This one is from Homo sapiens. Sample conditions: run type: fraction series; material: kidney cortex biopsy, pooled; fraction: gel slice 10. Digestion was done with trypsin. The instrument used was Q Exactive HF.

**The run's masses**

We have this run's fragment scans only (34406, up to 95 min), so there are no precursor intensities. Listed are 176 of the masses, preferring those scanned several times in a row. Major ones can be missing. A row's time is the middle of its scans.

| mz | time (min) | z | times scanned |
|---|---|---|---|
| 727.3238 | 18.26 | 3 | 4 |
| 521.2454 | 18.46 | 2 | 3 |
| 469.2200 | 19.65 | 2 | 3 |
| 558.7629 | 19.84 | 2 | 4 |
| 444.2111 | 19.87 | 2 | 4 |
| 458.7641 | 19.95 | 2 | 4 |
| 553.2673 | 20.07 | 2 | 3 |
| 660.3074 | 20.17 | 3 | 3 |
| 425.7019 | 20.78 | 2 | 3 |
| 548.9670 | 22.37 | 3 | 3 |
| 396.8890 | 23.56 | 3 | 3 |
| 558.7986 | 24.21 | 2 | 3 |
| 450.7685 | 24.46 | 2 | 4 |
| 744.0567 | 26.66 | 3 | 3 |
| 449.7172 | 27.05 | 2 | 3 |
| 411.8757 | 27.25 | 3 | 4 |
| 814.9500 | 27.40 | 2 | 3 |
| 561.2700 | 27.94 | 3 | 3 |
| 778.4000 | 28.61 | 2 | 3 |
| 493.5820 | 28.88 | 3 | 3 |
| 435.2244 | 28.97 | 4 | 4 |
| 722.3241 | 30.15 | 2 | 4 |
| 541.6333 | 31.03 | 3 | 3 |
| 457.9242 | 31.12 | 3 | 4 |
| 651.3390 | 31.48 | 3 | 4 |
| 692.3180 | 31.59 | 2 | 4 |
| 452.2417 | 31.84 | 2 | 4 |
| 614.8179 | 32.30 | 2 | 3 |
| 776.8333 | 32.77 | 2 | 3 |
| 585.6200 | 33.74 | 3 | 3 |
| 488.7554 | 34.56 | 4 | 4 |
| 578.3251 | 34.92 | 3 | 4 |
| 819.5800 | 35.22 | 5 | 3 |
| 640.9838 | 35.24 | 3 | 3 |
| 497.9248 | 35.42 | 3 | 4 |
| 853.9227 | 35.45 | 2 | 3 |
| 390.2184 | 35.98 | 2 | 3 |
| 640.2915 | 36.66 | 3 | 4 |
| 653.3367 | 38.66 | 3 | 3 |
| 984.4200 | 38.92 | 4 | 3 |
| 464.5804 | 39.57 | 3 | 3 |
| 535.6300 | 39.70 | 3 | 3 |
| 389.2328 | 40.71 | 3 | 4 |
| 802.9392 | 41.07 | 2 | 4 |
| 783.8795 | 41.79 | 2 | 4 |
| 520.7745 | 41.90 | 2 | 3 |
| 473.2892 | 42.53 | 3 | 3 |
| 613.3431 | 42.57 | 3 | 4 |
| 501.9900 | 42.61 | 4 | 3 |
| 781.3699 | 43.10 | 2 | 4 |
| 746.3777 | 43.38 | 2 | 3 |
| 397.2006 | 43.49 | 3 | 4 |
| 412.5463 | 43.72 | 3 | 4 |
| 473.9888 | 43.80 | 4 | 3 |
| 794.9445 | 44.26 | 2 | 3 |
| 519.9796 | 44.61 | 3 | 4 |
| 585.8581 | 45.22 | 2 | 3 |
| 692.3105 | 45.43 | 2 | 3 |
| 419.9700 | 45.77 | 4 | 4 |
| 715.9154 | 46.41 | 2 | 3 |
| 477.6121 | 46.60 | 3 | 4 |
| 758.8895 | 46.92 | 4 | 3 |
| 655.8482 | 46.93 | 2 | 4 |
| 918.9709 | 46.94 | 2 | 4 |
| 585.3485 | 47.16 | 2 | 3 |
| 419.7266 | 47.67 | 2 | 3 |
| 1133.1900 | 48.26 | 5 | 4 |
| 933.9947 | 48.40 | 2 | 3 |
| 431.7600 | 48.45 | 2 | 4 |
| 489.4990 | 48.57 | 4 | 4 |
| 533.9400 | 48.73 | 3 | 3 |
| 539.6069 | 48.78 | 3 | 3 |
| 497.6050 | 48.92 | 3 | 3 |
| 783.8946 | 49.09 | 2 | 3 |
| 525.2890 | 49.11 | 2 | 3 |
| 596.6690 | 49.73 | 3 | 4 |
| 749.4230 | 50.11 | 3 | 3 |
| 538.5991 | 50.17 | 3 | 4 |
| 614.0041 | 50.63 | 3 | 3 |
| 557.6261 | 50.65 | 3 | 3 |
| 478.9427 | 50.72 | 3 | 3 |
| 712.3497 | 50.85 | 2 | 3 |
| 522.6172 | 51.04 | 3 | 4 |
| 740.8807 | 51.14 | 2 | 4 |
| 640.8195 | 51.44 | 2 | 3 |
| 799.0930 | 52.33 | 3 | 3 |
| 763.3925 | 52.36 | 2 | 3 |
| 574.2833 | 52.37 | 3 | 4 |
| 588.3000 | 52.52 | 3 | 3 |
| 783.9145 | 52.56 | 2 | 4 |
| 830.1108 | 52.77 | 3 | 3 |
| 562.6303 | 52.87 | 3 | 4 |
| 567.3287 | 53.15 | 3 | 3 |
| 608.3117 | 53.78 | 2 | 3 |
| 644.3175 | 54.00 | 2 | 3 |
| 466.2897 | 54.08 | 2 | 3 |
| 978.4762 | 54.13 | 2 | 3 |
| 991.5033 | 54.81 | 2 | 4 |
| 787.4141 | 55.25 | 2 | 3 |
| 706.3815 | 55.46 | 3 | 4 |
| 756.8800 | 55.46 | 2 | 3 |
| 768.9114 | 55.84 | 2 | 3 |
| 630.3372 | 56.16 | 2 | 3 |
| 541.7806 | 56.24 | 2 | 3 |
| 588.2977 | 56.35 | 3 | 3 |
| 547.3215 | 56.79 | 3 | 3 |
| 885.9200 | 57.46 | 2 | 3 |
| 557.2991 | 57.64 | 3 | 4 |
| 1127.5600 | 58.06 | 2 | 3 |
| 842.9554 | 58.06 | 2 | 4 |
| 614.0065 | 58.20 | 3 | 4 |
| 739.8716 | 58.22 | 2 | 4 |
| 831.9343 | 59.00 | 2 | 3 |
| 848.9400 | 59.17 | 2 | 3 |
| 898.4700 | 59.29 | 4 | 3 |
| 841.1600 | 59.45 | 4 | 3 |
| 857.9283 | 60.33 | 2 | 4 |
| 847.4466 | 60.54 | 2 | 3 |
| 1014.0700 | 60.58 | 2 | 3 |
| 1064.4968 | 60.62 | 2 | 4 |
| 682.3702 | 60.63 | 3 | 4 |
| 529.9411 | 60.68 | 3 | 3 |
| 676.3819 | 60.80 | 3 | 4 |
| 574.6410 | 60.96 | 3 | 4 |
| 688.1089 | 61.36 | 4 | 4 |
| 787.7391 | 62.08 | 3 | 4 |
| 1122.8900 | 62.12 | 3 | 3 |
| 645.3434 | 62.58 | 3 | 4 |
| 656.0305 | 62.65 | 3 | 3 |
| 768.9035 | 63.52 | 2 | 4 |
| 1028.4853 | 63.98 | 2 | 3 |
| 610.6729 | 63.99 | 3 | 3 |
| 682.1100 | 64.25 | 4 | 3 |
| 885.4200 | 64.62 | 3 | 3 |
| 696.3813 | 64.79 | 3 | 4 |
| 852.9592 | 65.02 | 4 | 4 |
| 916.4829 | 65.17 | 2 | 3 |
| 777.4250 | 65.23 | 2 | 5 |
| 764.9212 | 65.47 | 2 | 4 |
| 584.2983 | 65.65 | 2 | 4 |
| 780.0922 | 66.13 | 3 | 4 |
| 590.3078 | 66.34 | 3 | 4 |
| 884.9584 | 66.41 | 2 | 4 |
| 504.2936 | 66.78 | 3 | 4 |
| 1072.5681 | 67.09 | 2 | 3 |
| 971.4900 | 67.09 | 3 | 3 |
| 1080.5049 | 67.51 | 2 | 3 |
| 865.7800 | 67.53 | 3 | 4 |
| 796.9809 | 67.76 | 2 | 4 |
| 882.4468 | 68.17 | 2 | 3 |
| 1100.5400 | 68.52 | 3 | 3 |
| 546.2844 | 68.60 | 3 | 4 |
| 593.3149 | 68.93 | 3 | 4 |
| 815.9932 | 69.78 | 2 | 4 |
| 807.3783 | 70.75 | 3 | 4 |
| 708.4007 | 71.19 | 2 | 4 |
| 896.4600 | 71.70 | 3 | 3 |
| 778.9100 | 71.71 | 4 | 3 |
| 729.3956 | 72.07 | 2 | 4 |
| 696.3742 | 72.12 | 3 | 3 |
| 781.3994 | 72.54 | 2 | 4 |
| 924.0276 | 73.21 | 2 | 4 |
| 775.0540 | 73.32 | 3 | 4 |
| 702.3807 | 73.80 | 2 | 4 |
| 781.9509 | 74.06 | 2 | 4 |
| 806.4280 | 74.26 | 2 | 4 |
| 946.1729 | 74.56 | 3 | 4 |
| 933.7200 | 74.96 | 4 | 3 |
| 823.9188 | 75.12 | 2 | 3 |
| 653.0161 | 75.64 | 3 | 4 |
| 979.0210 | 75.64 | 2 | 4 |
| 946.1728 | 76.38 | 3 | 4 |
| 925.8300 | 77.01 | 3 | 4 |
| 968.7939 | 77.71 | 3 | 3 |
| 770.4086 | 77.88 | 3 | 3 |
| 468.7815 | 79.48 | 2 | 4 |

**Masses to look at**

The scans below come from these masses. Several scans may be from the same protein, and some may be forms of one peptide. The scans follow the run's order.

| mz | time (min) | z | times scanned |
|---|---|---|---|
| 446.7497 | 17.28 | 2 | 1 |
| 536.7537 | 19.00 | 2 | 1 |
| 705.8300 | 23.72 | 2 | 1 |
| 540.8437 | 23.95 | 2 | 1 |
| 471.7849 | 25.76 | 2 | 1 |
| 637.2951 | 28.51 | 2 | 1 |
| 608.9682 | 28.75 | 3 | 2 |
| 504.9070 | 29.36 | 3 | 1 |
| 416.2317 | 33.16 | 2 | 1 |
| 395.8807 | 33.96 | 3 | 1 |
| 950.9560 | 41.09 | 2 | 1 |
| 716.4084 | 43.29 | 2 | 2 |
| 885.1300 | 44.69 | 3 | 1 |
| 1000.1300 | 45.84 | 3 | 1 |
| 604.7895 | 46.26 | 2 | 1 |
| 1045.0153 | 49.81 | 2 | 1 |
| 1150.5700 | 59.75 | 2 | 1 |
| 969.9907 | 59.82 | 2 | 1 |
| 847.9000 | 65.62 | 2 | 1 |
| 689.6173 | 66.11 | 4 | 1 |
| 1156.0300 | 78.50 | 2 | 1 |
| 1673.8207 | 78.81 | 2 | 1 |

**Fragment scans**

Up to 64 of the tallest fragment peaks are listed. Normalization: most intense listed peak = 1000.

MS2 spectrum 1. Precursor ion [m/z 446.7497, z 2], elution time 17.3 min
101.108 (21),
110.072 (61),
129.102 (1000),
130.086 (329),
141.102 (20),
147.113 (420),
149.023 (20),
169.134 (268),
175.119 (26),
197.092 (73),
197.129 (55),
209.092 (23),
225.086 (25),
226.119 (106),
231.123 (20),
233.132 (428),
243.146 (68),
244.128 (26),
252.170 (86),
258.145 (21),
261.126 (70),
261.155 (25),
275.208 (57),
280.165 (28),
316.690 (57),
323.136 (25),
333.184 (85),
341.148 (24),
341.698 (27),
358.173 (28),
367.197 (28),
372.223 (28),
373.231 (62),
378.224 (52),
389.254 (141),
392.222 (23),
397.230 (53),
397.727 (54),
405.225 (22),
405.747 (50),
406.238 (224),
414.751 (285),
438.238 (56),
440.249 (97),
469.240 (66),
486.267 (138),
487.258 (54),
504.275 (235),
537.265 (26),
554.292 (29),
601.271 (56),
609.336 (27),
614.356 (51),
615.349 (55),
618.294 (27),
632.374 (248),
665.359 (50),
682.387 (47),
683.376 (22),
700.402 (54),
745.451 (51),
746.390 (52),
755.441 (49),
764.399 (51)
Fragment matches:
y1 +K	147.113
y2 +K	275.208
y3 +N	389.254
y4 +D	504.275
y5 +K	632.374
y5^2	316.690
y6 +L	745.451
y6^2	373.231
b2 +M[Oxidation]L	261.126
b5 +KDN	618.294
b6 +K	746.390
y1-H2O	129.102
y1-NH3	130.086
y3-NH3	372.223
y4-H2O	486.267
y4-NH3	487.258
y4-NH3^2	244.128
y5-H2O	614.356
y5-NH3	615.349
b2-CH4SO	197.129
b4-CH4SO	440.249
b5-CH4SO	554.292
b5-NH3	601.271
b6-CH4SO	682.387
a2	233.132
prec-CH4SO^2	414.751
prec-NH3^2	438.238
int. NK	243.146
int. KDN	358.173
imm K	101.108
Interpretation: M[Oxidation]LKDNKK
Reliability: confident, 99%
Source protein: Clathrin interactor 1 (CLINT1, Q14677) (or a close relative)

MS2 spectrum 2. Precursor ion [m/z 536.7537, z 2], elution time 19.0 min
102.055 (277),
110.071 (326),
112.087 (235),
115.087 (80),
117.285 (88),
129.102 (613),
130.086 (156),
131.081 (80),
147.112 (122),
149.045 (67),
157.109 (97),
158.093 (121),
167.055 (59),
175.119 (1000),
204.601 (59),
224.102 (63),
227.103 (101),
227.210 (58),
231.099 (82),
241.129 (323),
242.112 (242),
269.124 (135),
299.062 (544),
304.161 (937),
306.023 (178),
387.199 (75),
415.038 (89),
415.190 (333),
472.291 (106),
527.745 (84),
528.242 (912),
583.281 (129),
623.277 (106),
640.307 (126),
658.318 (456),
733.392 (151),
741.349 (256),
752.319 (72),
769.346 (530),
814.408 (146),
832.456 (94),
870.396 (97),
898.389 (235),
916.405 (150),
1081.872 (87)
Fragment matches:
y1 +R	175.119
y2 +E	304.161
y6	658.318
y8 +EE	916.405
b3 +REE	415.190
b5 +PA	583.281
b6 +G	640.307
b7 +E	769.346
b8 +E	898.389
y1-H2O	157.109
y1-NH3	158.093
b2-NH3	269.124
b6-NH3	623.277
b7-NH3	752.319
a3	387.199
a7	741.349
a8	870.396
prec-H2O^2	527.745
prec-NH3^2	528.242
int. EP	227.103
imm E	102.055
imm R-NH3	112.087
Interpretation: REEPAGEER
Reliability: confident, 99%
Source protein: Leucine-rich repeat and calponin homology domain-containing protein 4 (LRCH4, O75427)

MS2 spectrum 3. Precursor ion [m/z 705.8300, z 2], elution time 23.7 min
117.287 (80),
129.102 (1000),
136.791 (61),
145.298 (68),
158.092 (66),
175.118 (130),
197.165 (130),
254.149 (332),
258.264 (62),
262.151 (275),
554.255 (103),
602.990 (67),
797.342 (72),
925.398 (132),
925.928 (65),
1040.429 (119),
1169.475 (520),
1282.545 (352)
Fragment matches:
y1 +R	175.118
y2 +S	262.151
y4 +YE	554.255
y6 +NE	797.342
y7 +Q	925.398
y8 +D	1040.429
y9 +E	1169.475
y10 +L	1282.545
y1-NH3	158.092
Interpretation: KLEDQNEYESR
Reliability: confident, 99%
Source protein: Oxysterol-binding protein-related protein 9 (OSBPL9, Q96SU4)

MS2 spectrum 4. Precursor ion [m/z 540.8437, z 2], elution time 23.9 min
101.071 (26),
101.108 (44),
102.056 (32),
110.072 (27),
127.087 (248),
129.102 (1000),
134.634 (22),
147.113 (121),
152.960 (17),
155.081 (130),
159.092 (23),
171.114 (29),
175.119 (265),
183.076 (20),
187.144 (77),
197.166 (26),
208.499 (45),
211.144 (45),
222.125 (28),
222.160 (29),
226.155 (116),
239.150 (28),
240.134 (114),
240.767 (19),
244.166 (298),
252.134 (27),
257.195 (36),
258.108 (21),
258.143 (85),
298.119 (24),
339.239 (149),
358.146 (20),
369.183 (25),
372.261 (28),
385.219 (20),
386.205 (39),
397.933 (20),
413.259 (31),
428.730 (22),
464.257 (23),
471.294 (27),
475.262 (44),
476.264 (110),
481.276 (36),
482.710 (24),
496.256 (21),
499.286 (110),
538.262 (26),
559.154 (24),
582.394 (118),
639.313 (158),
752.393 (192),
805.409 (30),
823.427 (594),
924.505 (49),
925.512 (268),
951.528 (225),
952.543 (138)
Fragment matches:
y1 +K	147.113
y2 +P	244.166
y3 +K	372.261
y5 +PL	582.394
b2 +KE	258.143
b3 +Q	386.205
b4 +I	499.286
y1-H2O	129.102
y2-H2O	226.155
b2-H2O	240.134
b3-NH3	369.183
b4-H2O	481.276
a1	101.108
a4	471.294
imm Q	101.071
imm E	102.056
Interpretation: KEQIPLKPK
Reliability: confident, 99%
Source protein: Translation initiation factor IF-2, mitochondrial (MTIF2, P46199)

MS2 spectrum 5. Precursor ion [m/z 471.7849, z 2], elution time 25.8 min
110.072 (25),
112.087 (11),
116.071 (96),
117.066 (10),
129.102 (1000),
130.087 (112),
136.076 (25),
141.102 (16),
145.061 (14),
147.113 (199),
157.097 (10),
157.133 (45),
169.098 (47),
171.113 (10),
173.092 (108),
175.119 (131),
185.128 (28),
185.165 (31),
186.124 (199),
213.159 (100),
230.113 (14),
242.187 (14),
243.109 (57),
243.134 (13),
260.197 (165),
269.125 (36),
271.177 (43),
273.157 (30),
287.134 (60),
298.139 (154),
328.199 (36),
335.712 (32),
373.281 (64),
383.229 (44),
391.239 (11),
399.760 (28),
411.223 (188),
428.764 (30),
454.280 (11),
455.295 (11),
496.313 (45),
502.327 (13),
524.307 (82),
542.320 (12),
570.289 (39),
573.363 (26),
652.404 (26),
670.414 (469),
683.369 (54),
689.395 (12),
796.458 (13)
Fragment matches:
y1 +K	147.113
y2 +L	260.197
y3 +L	373.281
y4 +E	502.327
y5 +A	573.363
y6 +P	670.414
y6^2	335.712
y7^2 +K	399.760
b2 +SG	145.061
b3 +K	273.157
b6 +PAE	570.289
b7 +L	683.369
b8 +L	796.458
y1-H2O	129.102
y1-NH3	130.087
y2-H2O	242.187
y6-H2O	652.404
a2	117.066
int. PAE	298.139
int. PAEL	411.223
int. PAELL	524.307
Interpretation: SGKPAELLK
Reliability: confident, 99%
Source protein: Transketolase (TKT, P29401)

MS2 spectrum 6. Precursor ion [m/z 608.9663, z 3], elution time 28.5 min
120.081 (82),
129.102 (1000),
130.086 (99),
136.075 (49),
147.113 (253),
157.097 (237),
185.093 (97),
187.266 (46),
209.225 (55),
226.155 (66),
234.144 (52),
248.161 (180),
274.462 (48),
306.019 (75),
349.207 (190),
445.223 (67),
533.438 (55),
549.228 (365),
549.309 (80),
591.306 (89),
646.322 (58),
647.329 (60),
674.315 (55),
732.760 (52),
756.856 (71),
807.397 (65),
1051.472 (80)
Fragment matches:
y1 +K	147.113
y2 +T	248.161
y3 +T	349.207
y7	807.397
y9 +DE	1051.472
y13^2	756.856
b2 +SP	185.093
b3^2 +K	157.097
b6 +GEF	646.322
b8^2 +KD	445.223
y1-H2O	129.102
y1-NH3	130.086
int. PK	226.155
imm F	120.081
Interpretation: SPKGEFKDEEETVTTK
Reliability: confident, 99%
Source protein: Clathrin interactor 1 (CLINT1, Q14677)

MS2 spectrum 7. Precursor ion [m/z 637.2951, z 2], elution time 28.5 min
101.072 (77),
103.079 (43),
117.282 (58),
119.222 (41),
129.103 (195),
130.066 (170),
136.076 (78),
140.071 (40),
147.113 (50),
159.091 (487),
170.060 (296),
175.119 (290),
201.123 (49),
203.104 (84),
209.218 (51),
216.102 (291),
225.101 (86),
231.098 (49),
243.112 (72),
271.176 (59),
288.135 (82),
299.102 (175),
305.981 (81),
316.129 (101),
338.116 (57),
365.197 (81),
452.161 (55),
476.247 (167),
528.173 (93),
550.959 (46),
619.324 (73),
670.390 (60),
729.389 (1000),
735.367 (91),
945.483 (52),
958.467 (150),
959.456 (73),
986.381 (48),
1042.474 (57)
Fragment matches:
y1 +K	147.113
y4 +SNQ	476.247
y7 +PGV	729.389
y7^2	365.197
y10 +GGD	958.467
b2 +WE	316.129
y1-H2O	129.103
a2	288.135
imm Q	101.072
imm W	159.091
Interpretation: WEGGDPGVSNQK
Reliability: probable, 90%
Source protein: Heat shock 70 kDa protein 12A (HSPA12A, O43301)

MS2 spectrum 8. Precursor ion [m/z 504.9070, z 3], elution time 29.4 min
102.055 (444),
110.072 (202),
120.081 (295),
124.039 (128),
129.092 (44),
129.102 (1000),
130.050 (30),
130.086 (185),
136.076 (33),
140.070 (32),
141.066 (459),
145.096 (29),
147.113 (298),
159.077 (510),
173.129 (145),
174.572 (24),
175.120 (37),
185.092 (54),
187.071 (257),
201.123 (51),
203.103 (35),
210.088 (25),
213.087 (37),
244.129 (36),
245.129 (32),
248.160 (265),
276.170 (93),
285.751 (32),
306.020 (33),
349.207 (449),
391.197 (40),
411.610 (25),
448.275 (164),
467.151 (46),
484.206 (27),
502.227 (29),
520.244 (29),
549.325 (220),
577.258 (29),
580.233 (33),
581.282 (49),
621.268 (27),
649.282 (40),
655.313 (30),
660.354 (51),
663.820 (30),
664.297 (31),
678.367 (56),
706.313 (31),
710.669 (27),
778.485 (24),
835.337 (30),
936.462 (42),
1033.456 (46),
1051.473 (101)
Relative to scan 6, this peptide measures about 312.18 Da lighter. Recurring here: that scan's y1, y2, y3 and y9.
Fragment matches:
y1 +K	147.113
y2 +T	248.160
y3 +T	349.207
y4 +V	448.275
y5 +T	549.325
y6 +E	678.367
y8 +EE	936.462
y9 +D	1051.473
y11^2 +FK	663.820
b2 +GE	187.071
b5 +FKD	577.258
b6 +E	706.313
b7 +E	835.337
y1-H2O	129.102
y1-NH3	130.086
y6-H2O	660.354
y9-H2O	1033.456
y10-H2O^2	581.282
y11-NH3^2	655.313
a2	159.077
int. TV-CO	173.129
int. TT-H2O	185.092
int. TV	201.123
int. TT	203.103
int. KD	244.129
int. FK	276.170
int. FKD	391.197
imm E	102.055
imm F	120.081
Interpretation: GEFKDEEETVTTK
Reliability: confident, 99%
Source protein: Clathrin interactor 1 (CLINT1, Q14677)

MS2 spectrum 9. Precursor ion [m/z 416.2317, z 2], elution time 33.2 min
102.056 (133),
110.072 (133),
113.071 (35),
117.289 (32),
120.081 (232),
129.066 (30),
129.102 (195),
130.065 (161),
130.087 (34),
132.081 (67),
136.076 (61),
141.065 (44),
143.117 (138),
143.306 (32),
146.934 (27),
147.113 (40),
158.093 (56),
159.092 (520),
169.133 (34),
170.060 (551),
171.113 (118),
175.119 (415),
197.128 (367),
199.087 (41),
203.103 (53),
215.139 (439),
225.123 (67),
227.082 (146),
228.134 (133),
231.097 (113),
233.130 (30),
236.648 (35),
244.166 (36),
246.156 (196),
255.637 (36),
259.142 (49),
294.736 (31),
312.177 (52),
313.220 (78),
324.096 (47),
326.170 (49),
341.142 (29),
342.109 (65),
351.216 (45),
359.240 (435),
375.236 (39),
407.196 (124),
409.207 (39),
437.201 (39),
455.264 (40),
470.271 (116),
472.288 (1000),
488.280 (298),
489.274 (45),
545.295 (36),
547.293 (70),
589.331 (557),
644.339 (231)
Fragment matches:
y1 +R	175.119
y2 +A	246.156
y3 +L	359.240
y4 +E	488.280
y5 +T	589.331
y1-NH3	158.093
y4-H2O	470.271
b2-H2O	225.123
b3-H2O	326.170
a1	102.056
a2	215.139
Interpretation: ELTELAR
Reliability: probable, 90%

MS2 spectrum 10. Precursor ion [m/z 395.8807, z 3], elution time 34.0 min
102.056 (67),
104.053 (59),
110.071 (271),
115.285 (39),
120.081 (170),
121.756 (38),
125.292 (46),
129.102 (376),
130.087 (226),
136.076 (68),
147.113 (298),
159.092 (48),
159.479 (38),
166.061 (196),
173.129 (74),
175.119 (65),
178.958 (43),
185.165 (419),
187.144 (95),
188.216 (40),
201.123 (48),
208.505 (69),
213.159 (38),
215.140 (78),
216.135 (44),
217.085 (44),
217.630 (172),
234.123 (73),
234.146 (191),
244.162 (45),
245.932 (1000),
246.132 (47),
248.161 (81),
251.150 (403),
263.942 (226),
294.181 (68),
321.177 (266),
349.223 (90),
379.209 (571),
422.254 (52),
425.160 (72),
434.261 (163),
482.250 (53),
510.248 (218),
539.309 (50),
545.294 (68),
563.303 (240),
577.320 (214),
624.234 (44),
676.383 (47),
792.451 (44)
Fragment matches:
y1 +K	147.113
y2 +S	234.146
y3 +S	321.177
y4 +L	434.261
y5 +E	563.303
y6 +I	676.383
b2 +LH	251.150
b3 +Q	379.209
b4 +M	510.248
y1-H2O	129.102
y1-NH3	130.087
y2-H2O	216.135
y5-H2O	545.294
a4	482.250
int. LS-CO	173.129
int. LS	201.123
imm E	102.056
imm M	104.053
imm H	110.071
Interpretation: LHQMIELSSK
Reliability: confident, 99%
Source protein: Heat shock 70 kDa protein 12A (HSPA12A, O43301)

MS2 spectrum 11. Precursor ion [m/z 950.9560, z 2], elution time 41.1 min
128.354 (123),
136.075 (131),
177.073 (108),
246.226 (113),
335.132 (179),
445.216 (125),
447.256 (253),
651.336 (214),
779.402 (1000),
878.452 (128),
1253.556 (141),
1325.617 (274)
Fragment matches:
y4	447.256
y6 +GF	651.336
y8 +GA	779.402
y14	1325.617
int. NGY	335.132
imm Y	136.075
Interpretation: AAVNGYSGSDTVGAGFTQAK
Reliability: possible, 60%
Close rivals: other, possible, 40%
Source protein: Heat shock 70 kDa protein 12A (HSPA12A, O43301), if the peptide is right

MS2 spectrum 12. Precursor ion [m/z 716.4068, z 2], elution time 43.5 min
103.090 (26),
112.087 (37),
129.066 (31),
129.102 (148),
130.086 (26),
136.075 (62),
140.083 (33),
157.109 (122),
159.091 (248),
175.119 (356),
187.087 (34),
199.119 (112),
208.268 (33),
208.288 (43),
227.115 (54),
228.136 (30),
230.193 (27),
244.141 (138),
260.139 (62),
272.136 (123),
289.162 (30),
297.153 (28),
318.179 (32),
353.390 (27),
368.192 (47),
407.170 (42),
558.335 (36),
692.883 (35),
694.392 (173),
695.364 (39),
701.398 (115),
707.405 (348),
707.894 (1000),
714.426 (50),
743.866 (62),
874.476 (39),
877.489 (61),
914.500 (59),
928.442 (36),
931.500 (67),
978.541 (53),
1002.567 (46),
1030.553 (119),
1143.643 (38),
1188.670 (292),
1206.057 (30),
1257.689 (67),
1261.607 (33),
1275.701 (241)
Fragment matches:
y1 +R	175.119
y2 +N	289.162
y5 +GVL	558.335
y7 +GV	714.426
y8 +Y	877.489
y9 +T	978.541
y11 +PL	1188.670
y12 +S	1275.701
b2 +RS	244.141
b8	874.476
b9 +G	931.500
b10 +V	1030.553
b11 +L	1143.643
b12 +N	1257.689
y1-H2O	157.109
y2-NH3	272.136
b2-NH3	227.115
a10	1002.567
prec-H2O^2	707.405
prec-NH3^2	707.894
int. LN	228.136
imm R-NH3	112.087
imm Y	136.075
Interpretation: RSPLTYGVGVLNR
Reliability: confident, 99%
Source protein: Heat shock 70 kDa protein 12A (HSPA12A, O43301) (or a close relative)

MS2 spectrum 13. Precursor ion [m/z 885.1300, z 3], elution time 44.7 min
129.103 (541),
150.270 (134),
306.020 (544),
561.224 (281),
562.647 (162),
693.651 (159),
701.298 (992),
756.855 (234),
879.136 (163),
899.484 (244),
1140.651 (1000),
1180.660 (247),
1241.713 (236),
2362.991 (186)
Fragment matches:
y10	1140.651
y11 +T	1241.713
b6	701.298
b14^2	756.855
prec-NH3^3	879.136
Interpretation: RWEGGDPGVSNQKTPTTILLTPER picked at isotope +1
Reliability: possible, 60%
Close rivals: other, possible, 40%
Source protein: Heat shock 70 kDa protein 12A (HSPA12A, O43301), if the peptide is right

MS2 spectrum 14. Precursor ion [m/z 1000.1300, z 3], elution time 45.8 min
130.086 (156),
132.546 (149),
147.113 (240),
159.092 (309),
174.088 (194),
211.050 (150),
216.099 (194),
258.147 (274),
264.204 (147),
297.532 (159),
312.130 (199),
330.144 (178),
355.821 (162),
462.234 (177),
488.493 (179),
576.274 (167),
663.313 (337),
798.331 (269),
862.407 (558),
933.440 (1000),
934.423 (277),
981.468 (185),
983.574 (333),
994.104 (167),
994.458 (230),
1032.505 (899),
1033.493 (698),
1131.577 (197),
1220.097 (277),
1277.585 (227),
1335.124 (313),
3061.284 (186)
Fragment matches:
y1 +K	147.113
y3 +WE	462.234
y4 +N	576.274
y5 +S	663.313
y7 +AQ	862.407
y8 +A	933.440
y9 +V	1032.505
y10 +V	1131.577
y21^2	1220.097
y22^2 +D	1277.585
y23^2 +D	1335.124
b3 +NSQ	330.144
y1-NH3	130.086
y2-H2O	258.147
b3-H2O	312.130
a2	174.088
prec-H2O^3	994.104
prec-NH3^3	994.458
int. SQ	216.099
imm W	159.092
Interpretation: NSQDDYDEERKTN[Deamidated]LSAVVAAQSNWEK
Reliability: unlikely, 25%
Close rivals: NSQDDYDEER[Deamidated]KTNLSAVVAAQSNWEK, unlikely, 15%; other, possible, 60%
The fragments leave the site open.
Source protein: Signal recognition particle subunit SRP72 (SRP72, O76094), if the peptide is right

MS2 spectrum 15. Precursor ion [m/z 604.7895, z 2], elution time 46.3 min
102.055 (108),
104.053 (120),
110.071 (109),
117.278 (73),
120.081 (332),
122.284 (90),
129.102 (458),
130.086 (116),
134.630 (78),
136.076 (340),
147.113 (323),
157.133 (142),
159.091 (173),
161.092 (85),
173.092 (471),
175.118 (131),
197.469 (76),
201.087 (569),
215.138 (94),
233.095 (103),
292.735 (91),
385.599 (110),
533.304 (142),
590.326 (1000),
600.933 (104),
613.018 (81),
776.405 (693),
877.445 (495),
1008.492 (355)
Fragment matches:
y1 +R	175.118
y5	533.304
y6 +G	590.326
y7 +W	776.405
y8 +T	877.445
y9 +M	1008.492
b2 +AE	201.087
a2	173.092
int. MT	233.095
imm E	102.055
imm M	104.053
imm W	159.091
Interpretation: AEMTWGGLSTR
Reliability: confident, 99%
Source protein: DBH-like monooxygenase protein 1 (MOXD1, Q6UVY6)

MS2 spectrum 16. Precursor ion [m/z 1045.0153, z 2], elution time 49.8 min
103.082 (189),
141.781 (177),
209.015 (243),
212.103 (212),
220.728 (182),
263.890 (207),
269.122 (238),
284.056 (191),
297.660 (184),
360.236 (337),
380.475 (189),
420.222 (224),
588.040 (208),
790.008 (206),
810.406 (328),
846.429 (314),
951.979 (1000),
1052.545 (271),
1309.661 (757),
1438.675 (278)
Fragment matches:
y3 +KGR	360.236
y7	810.406
y9 +IE	1052.545
y12 +GTV	1309.661
y16^2	846.429
y18^2 +PN	951.979
int. PN	212.103
int. PNG	269.122
Interpretation: ADPNGPVEGTVIESFTDKGR
Reliability: probable, 90%
Source protein: Translation initiation factor IF-2, mitochondrial (MTIF2, P46199)

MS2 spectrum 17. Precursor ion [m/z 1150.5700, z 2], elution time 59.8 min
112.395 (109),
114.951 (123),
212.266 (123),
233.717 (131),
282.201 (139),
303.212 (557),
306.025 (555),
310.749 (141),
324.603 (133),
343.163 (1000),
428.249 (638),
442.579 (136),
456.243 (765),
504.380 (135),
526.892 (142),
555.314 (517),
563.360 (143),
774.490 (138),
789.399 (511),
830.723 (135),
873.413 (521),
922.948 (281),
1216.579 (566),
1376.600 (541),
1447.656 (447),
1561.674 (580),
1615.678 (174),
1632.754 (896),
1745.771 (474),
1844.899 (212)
Fragment matches:
y2 +RK	303.212
y6	789.399
y10	1216.579
y11 +C[Carbamidomethyl]	1376.600
y12 +A	1447.656
y13 +N	1561.674
y14 +A	1632.754
y15^2 +L	873.413
y16 +V	1844.899
y16^2	922.948
b4	343.163
b5 +I	456.243
b6 +V	555.314
a5	428.249
Interpretation: DLGGIVLANAC[Carbamidomethyl]GPC[Carbamidomethyl]IGQWDRK
Reliability: confident, 99%
Source protein: Aconitate hydratase, mitochondrial (ACO2, Q99798)

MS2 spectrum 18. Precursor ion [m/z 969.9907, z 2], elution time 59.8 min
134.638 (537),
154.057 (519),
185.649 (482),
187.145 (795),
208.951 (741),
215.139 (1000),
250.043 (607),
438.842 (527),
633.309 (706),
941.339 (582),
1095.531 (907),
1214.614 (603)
Fragment matches:
y5	633.309
y8 +YWL	1095.531
b2 +TL	215.139
a2	187.145
Interpretation: TLLDSEGKYWLGWSQR
Reliability: possible, 60%
Close rivals: other, possible, 40%
Source protein: DBH-like monooxygenase protein 1 (MOXD1, Q6UVY6), if the peptide is right

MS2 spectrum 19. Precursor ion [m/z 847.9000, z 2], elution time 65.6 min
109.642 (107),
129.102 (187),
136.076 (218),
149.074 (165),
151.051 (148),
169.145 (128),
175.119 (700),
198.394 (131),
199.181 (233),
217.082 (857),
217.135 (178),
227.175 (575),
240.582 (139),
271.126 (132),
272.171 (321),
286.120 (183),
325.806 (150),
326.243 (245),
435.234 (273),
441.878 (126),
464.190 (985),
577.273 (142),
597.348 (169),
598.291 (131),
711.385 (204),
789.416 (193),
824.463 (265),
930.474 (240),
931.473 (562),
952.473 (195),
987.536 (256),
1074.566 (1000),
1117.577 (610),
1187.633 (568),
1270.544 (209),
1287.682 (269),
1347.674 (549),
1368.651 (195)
Fragment matches:
y1 +R	175.119
y2 +P	272.171
y3 +Y	435.234
y4 +Y	598.291
y5 +L	711.385
y6 +L	824.463
y7 +Y	987.536
y8 +S	1074.566
y9 +L	1187.633
y10 +C[Carbamidomethyl]	1347.674
b2 +SE	217.082
int. LL-CO	199.181
int. LL	227.175
imm Y	136.076
Interpretation: SEMC[Carbamidomethyl]LSYLLYYPR
Reliability: confident, 99%
Source protein: DBH-like monooxygenase protein 1 (MOXD1, Q6UVY6)

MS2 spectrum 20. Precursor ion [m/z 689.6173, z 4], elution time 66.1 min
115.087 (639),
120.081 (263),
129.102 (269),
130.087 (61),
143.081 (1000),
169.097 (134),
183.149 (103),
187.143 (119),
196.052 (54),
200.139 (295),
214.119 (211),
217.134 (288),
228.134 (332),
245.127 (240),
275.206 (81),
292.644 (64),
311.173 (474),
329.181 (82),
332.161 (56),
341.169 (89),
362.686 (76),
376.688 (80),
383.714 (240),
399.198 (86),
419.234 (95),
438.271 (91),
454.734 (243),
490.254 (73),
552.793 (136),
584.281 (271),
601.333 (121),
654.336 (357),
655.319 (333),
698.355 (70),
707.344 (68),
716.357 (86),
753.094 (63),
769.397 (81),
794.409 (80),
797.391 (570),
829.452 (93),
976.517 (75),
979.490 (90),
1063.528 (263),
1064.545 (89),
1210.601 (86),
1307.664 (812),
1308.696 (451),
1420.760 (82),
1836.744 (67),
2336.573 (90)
Fragment matches:
y2 +KK	275.206
y3 +Y	438.271
y4 +Y	601.333
y5 +D	716.357
y6 +I	829.452
y7 +F	976.517
y8 +S	1063.528
y9 +F	1210.601
y10 +P	1307.664
y10^2	654.336
y11 +L	1420.760
b2 +AA	143.081
b3 +A	214.119
b4 +P	311.173
b8	797.391
b8^2	399.198
y1-H2O	129.102
y1-NH3	130.087
y5-H2O	698.355
a2	115.087
a8	769.397
int. AP	169.097
int. LN-CO	200.139
int. PF-CO	217.134
int. LN	228.134
int. PF	245.127
int. NIT	329.181
int. PFS	332.161
int. PDRTN	584.281
int. PFSFID	707.344
imm F	120.081
Interpretation: AAAPDRTNPLNITLPFSFIDYYKK
Reliability: confident, 99%
Source protein: Heat shock 70 kDa protein 12A (HSPA12A, O43301)

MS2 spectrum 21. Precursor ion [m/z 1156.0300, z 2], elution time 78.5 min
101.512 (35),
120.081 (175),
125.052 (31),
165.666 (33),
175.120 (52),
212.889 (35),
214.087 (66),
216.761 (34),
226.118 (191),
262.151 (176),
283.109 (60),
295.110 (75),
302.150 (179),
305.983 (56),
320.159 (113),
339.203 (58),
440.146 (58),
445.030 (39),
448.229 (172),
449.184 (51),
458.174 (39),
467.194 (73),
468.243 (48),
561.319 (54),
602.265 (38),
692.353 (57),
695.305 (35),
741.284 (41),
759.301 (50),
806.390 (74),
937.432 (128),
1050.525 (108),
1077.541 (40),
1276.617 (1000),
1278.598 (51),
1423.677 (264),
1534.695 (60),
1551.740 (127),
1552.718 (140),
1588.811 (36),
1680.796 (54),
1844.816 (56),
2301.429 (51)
Fragment matches:
y1 +R	175.120
y2 +S	262.151
y3 +W	448.229
y4 +L	561.319
y5 +M	692.353
y6 +N	806.390
y7 +M	937.432
y8 +L	1050.525
y10 +PE	1276.617
y11 +F	1423.677
y12 +Q	1551.740
y13 +E	1680.796
b3 +ATF	320.159
b4 +M[Oxidation]	467.194
b6 +YE	759.301
y12-NH3	1534.695
b3-H2O	302.150
b4-H2O	449.184
b6-CH4SO	695.305
b6-H2O	741.284
b15-H2O	1844.816
int. FM[Oxidation]	295.110
int. M[Oxidation]YE	440.146
int. FM[Oxidation]Y	458.174
imm F	120.081
Interpretation: ATFM[Oxidation]YEQFPELMNMLWSR picked at isotope +1
Reliability: confident, 99%
Source protein: Clathrin interactor 1 (CLINT1, Q14677)

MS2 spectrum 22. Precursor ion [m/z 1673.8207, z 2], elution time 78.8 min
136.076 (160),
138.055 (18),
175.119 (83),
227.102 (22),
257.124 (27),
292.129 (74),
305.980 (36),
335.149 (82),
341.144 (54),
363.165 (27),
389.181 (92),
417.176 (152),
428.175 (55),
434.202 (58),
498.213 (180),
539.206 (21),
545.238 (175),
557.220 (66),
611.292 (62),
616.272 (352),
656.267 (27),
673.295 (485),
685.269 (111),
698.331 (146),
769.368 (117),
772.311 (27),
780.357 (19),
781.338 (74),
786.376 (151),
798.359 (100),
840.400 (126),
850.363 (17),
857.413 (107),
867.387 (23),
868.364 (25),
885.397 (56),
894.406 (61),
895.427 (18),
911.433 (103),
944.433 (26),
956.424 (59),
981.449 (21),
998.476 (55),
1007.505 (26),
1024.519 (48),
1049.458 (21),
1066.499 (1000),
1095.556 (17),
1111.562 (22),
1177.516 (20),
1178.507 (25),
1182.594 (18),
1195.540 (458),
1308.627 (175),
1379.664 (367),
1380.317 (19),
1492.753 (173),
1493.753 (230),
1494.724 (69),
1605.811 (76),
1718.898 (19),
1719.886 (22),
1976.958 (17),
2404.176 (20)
Fragment matches:
y1 +R	175.119
y2 +C[Carbamidomethyl]	335.149
y3 +Y	498.213
y4 +I	611.292
y5 +S	698.331
y6 +A	769.368
y7 +A	840.400
y9 +PE	1066.499
y10 +E	1195.540
y11 +L	1308.627
y12 +A	1379.664
y13 +I	1492.753
y14 +I	1605.811
y15 +L	1718.898
b4	417.176
b5 +Q	545.238
b6 +A	616.272
b7 +G	673.295
b8 +L	786.376
b9 +A	857.413
y9-NH3	1049.458
y10-H2O	1177.516
y10-NH3	1178.507
b7-NH3	656.267
a4	389.181
int. PE	227.102
int. QAG	257.124
int. YQ	292.129
int. PEN	341.144
int. AYQ	363.165
int. SPEN	428.175
int. AAYQ	434.202
int. PENSE	557.220
imm Y	136.076
y13+i	1493.753
Interpretation: [Gln->pyro-Glu]-QAAYQAGLASPENSEQLIIALEPEAASIYC[Carbamidomethyl]R
Reliability: confident, 99%
Source protein: Heat shock 70 kDa protein 12A (HSPA12A, O43301)

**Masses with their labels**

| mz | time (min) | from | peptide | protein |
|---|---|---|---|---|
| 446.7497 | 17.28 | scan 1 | M[Oxidation]LKDNKK | CLINT1 (or a close relative) |
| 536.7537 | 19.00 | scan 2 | REEPAGEER | LRCH4 |
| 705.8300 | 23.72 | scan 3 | KLEDQNEYESR | OSBPL9 |
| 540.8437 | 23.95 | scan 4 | KEQIPLKPK | MTIF2 |
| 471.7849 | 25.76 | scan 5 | SGKPAELLK | TKT |
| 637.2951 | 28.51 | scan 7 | WEGGDPGVSNQK | HSPA12A |
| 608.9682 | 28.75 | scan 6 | SPKGEFKDEEETVTTK | CLINT1 |
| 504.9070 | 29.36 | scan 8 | GEFKDEEETVTTK | CLINT1 |
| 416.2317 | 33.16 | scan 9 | ELTELAR | - |
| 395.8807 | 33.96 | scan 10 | LHQMIELSSK | HSPA12A |
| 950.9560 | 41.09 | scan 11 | AAVNGYSGSDTVGAGFTQAK (uncertain) | HSPA12A, if the peptide is right |
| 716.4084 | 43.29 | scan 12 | RSPLTYGVGVLNR | HSPA12A (or a close relative) |
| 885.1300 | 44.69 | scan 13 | RWEGGDPGVSNQKTPTTILLTPER picked at isotope +1 (uncertain) | HSPA12A, if the peptide is right |
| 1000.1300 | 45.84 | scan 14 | NSQDDYDEERKTN[Deamidated]LSAVVAAQSNWEK (only a guess) | SRP72, if the peptide is right |
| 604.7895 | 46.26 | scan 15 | AEMTWGGLSTR | MOXD1 |
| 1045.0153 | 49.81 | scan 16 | ADPNGPVEGTVIESFTDKGR | MTIF2 |
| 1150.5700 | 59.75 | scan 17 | DLGGIVLANAC[Carbamidomethyl]GPC[Carbamidomethyl]IGQWDRK | ACO2 |
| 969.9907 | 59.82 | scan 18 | TLLDSEGKYWLGWSQR (uncertain) | MOXD1, if the peptide is right |
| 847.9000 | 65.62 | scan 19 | SEMC[Carbamidomethyl]LSYLLYYPR | MOXD1 |
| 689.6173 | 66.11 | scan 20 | AAAPDRTNPLNITLPFSFIDYYKK | HSPA12A |
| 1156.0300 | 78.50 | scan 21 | ATFM[Oxidation]YEQFPELMNMLWSR picked at isotope +1 | CLINT1 |
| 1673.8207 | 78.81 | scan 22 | [Gln->pyro-Glu]-QAAYQAGLASPENSEQLIIALEPEAASIYC[Carbamidomethyl]R | HSPA12A |

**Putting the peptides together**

- Scans 1, 6, 8 and 21: 4 peptides of Clathrin interactor 1 (CLINT1, Q14677). These scans cover residues 50-74 and 245-260 of its 625 residues. 1 of the peptides could also come from a close relative.
- Scans 4 and 16: 2 peptides of Translation initiation factor IF-2, mitochondrial (MTIF2, P46199). These scans cover residues 349-368 and 498-506 of its 727 residues.
- Scans 7, 10, 12, 20 and 22: 5 peptides of Heat shock 70 kDa protein 12A (HSPA12A, O43301). These scans cover residues 87-98, 217-247, 251-260, 392-415 and 532-544 of its 675 residues. 1 of the peptides could also come from a close relative. Scans 11 and 13 may belong here too.
- Scans 15 and 19: 2 peptides of DBH-like monooxygenase protein 1 (MOXD1, Q6UVY6). These scans cover residues 451-474 of its 613 residues. Scan 18 may belong here too.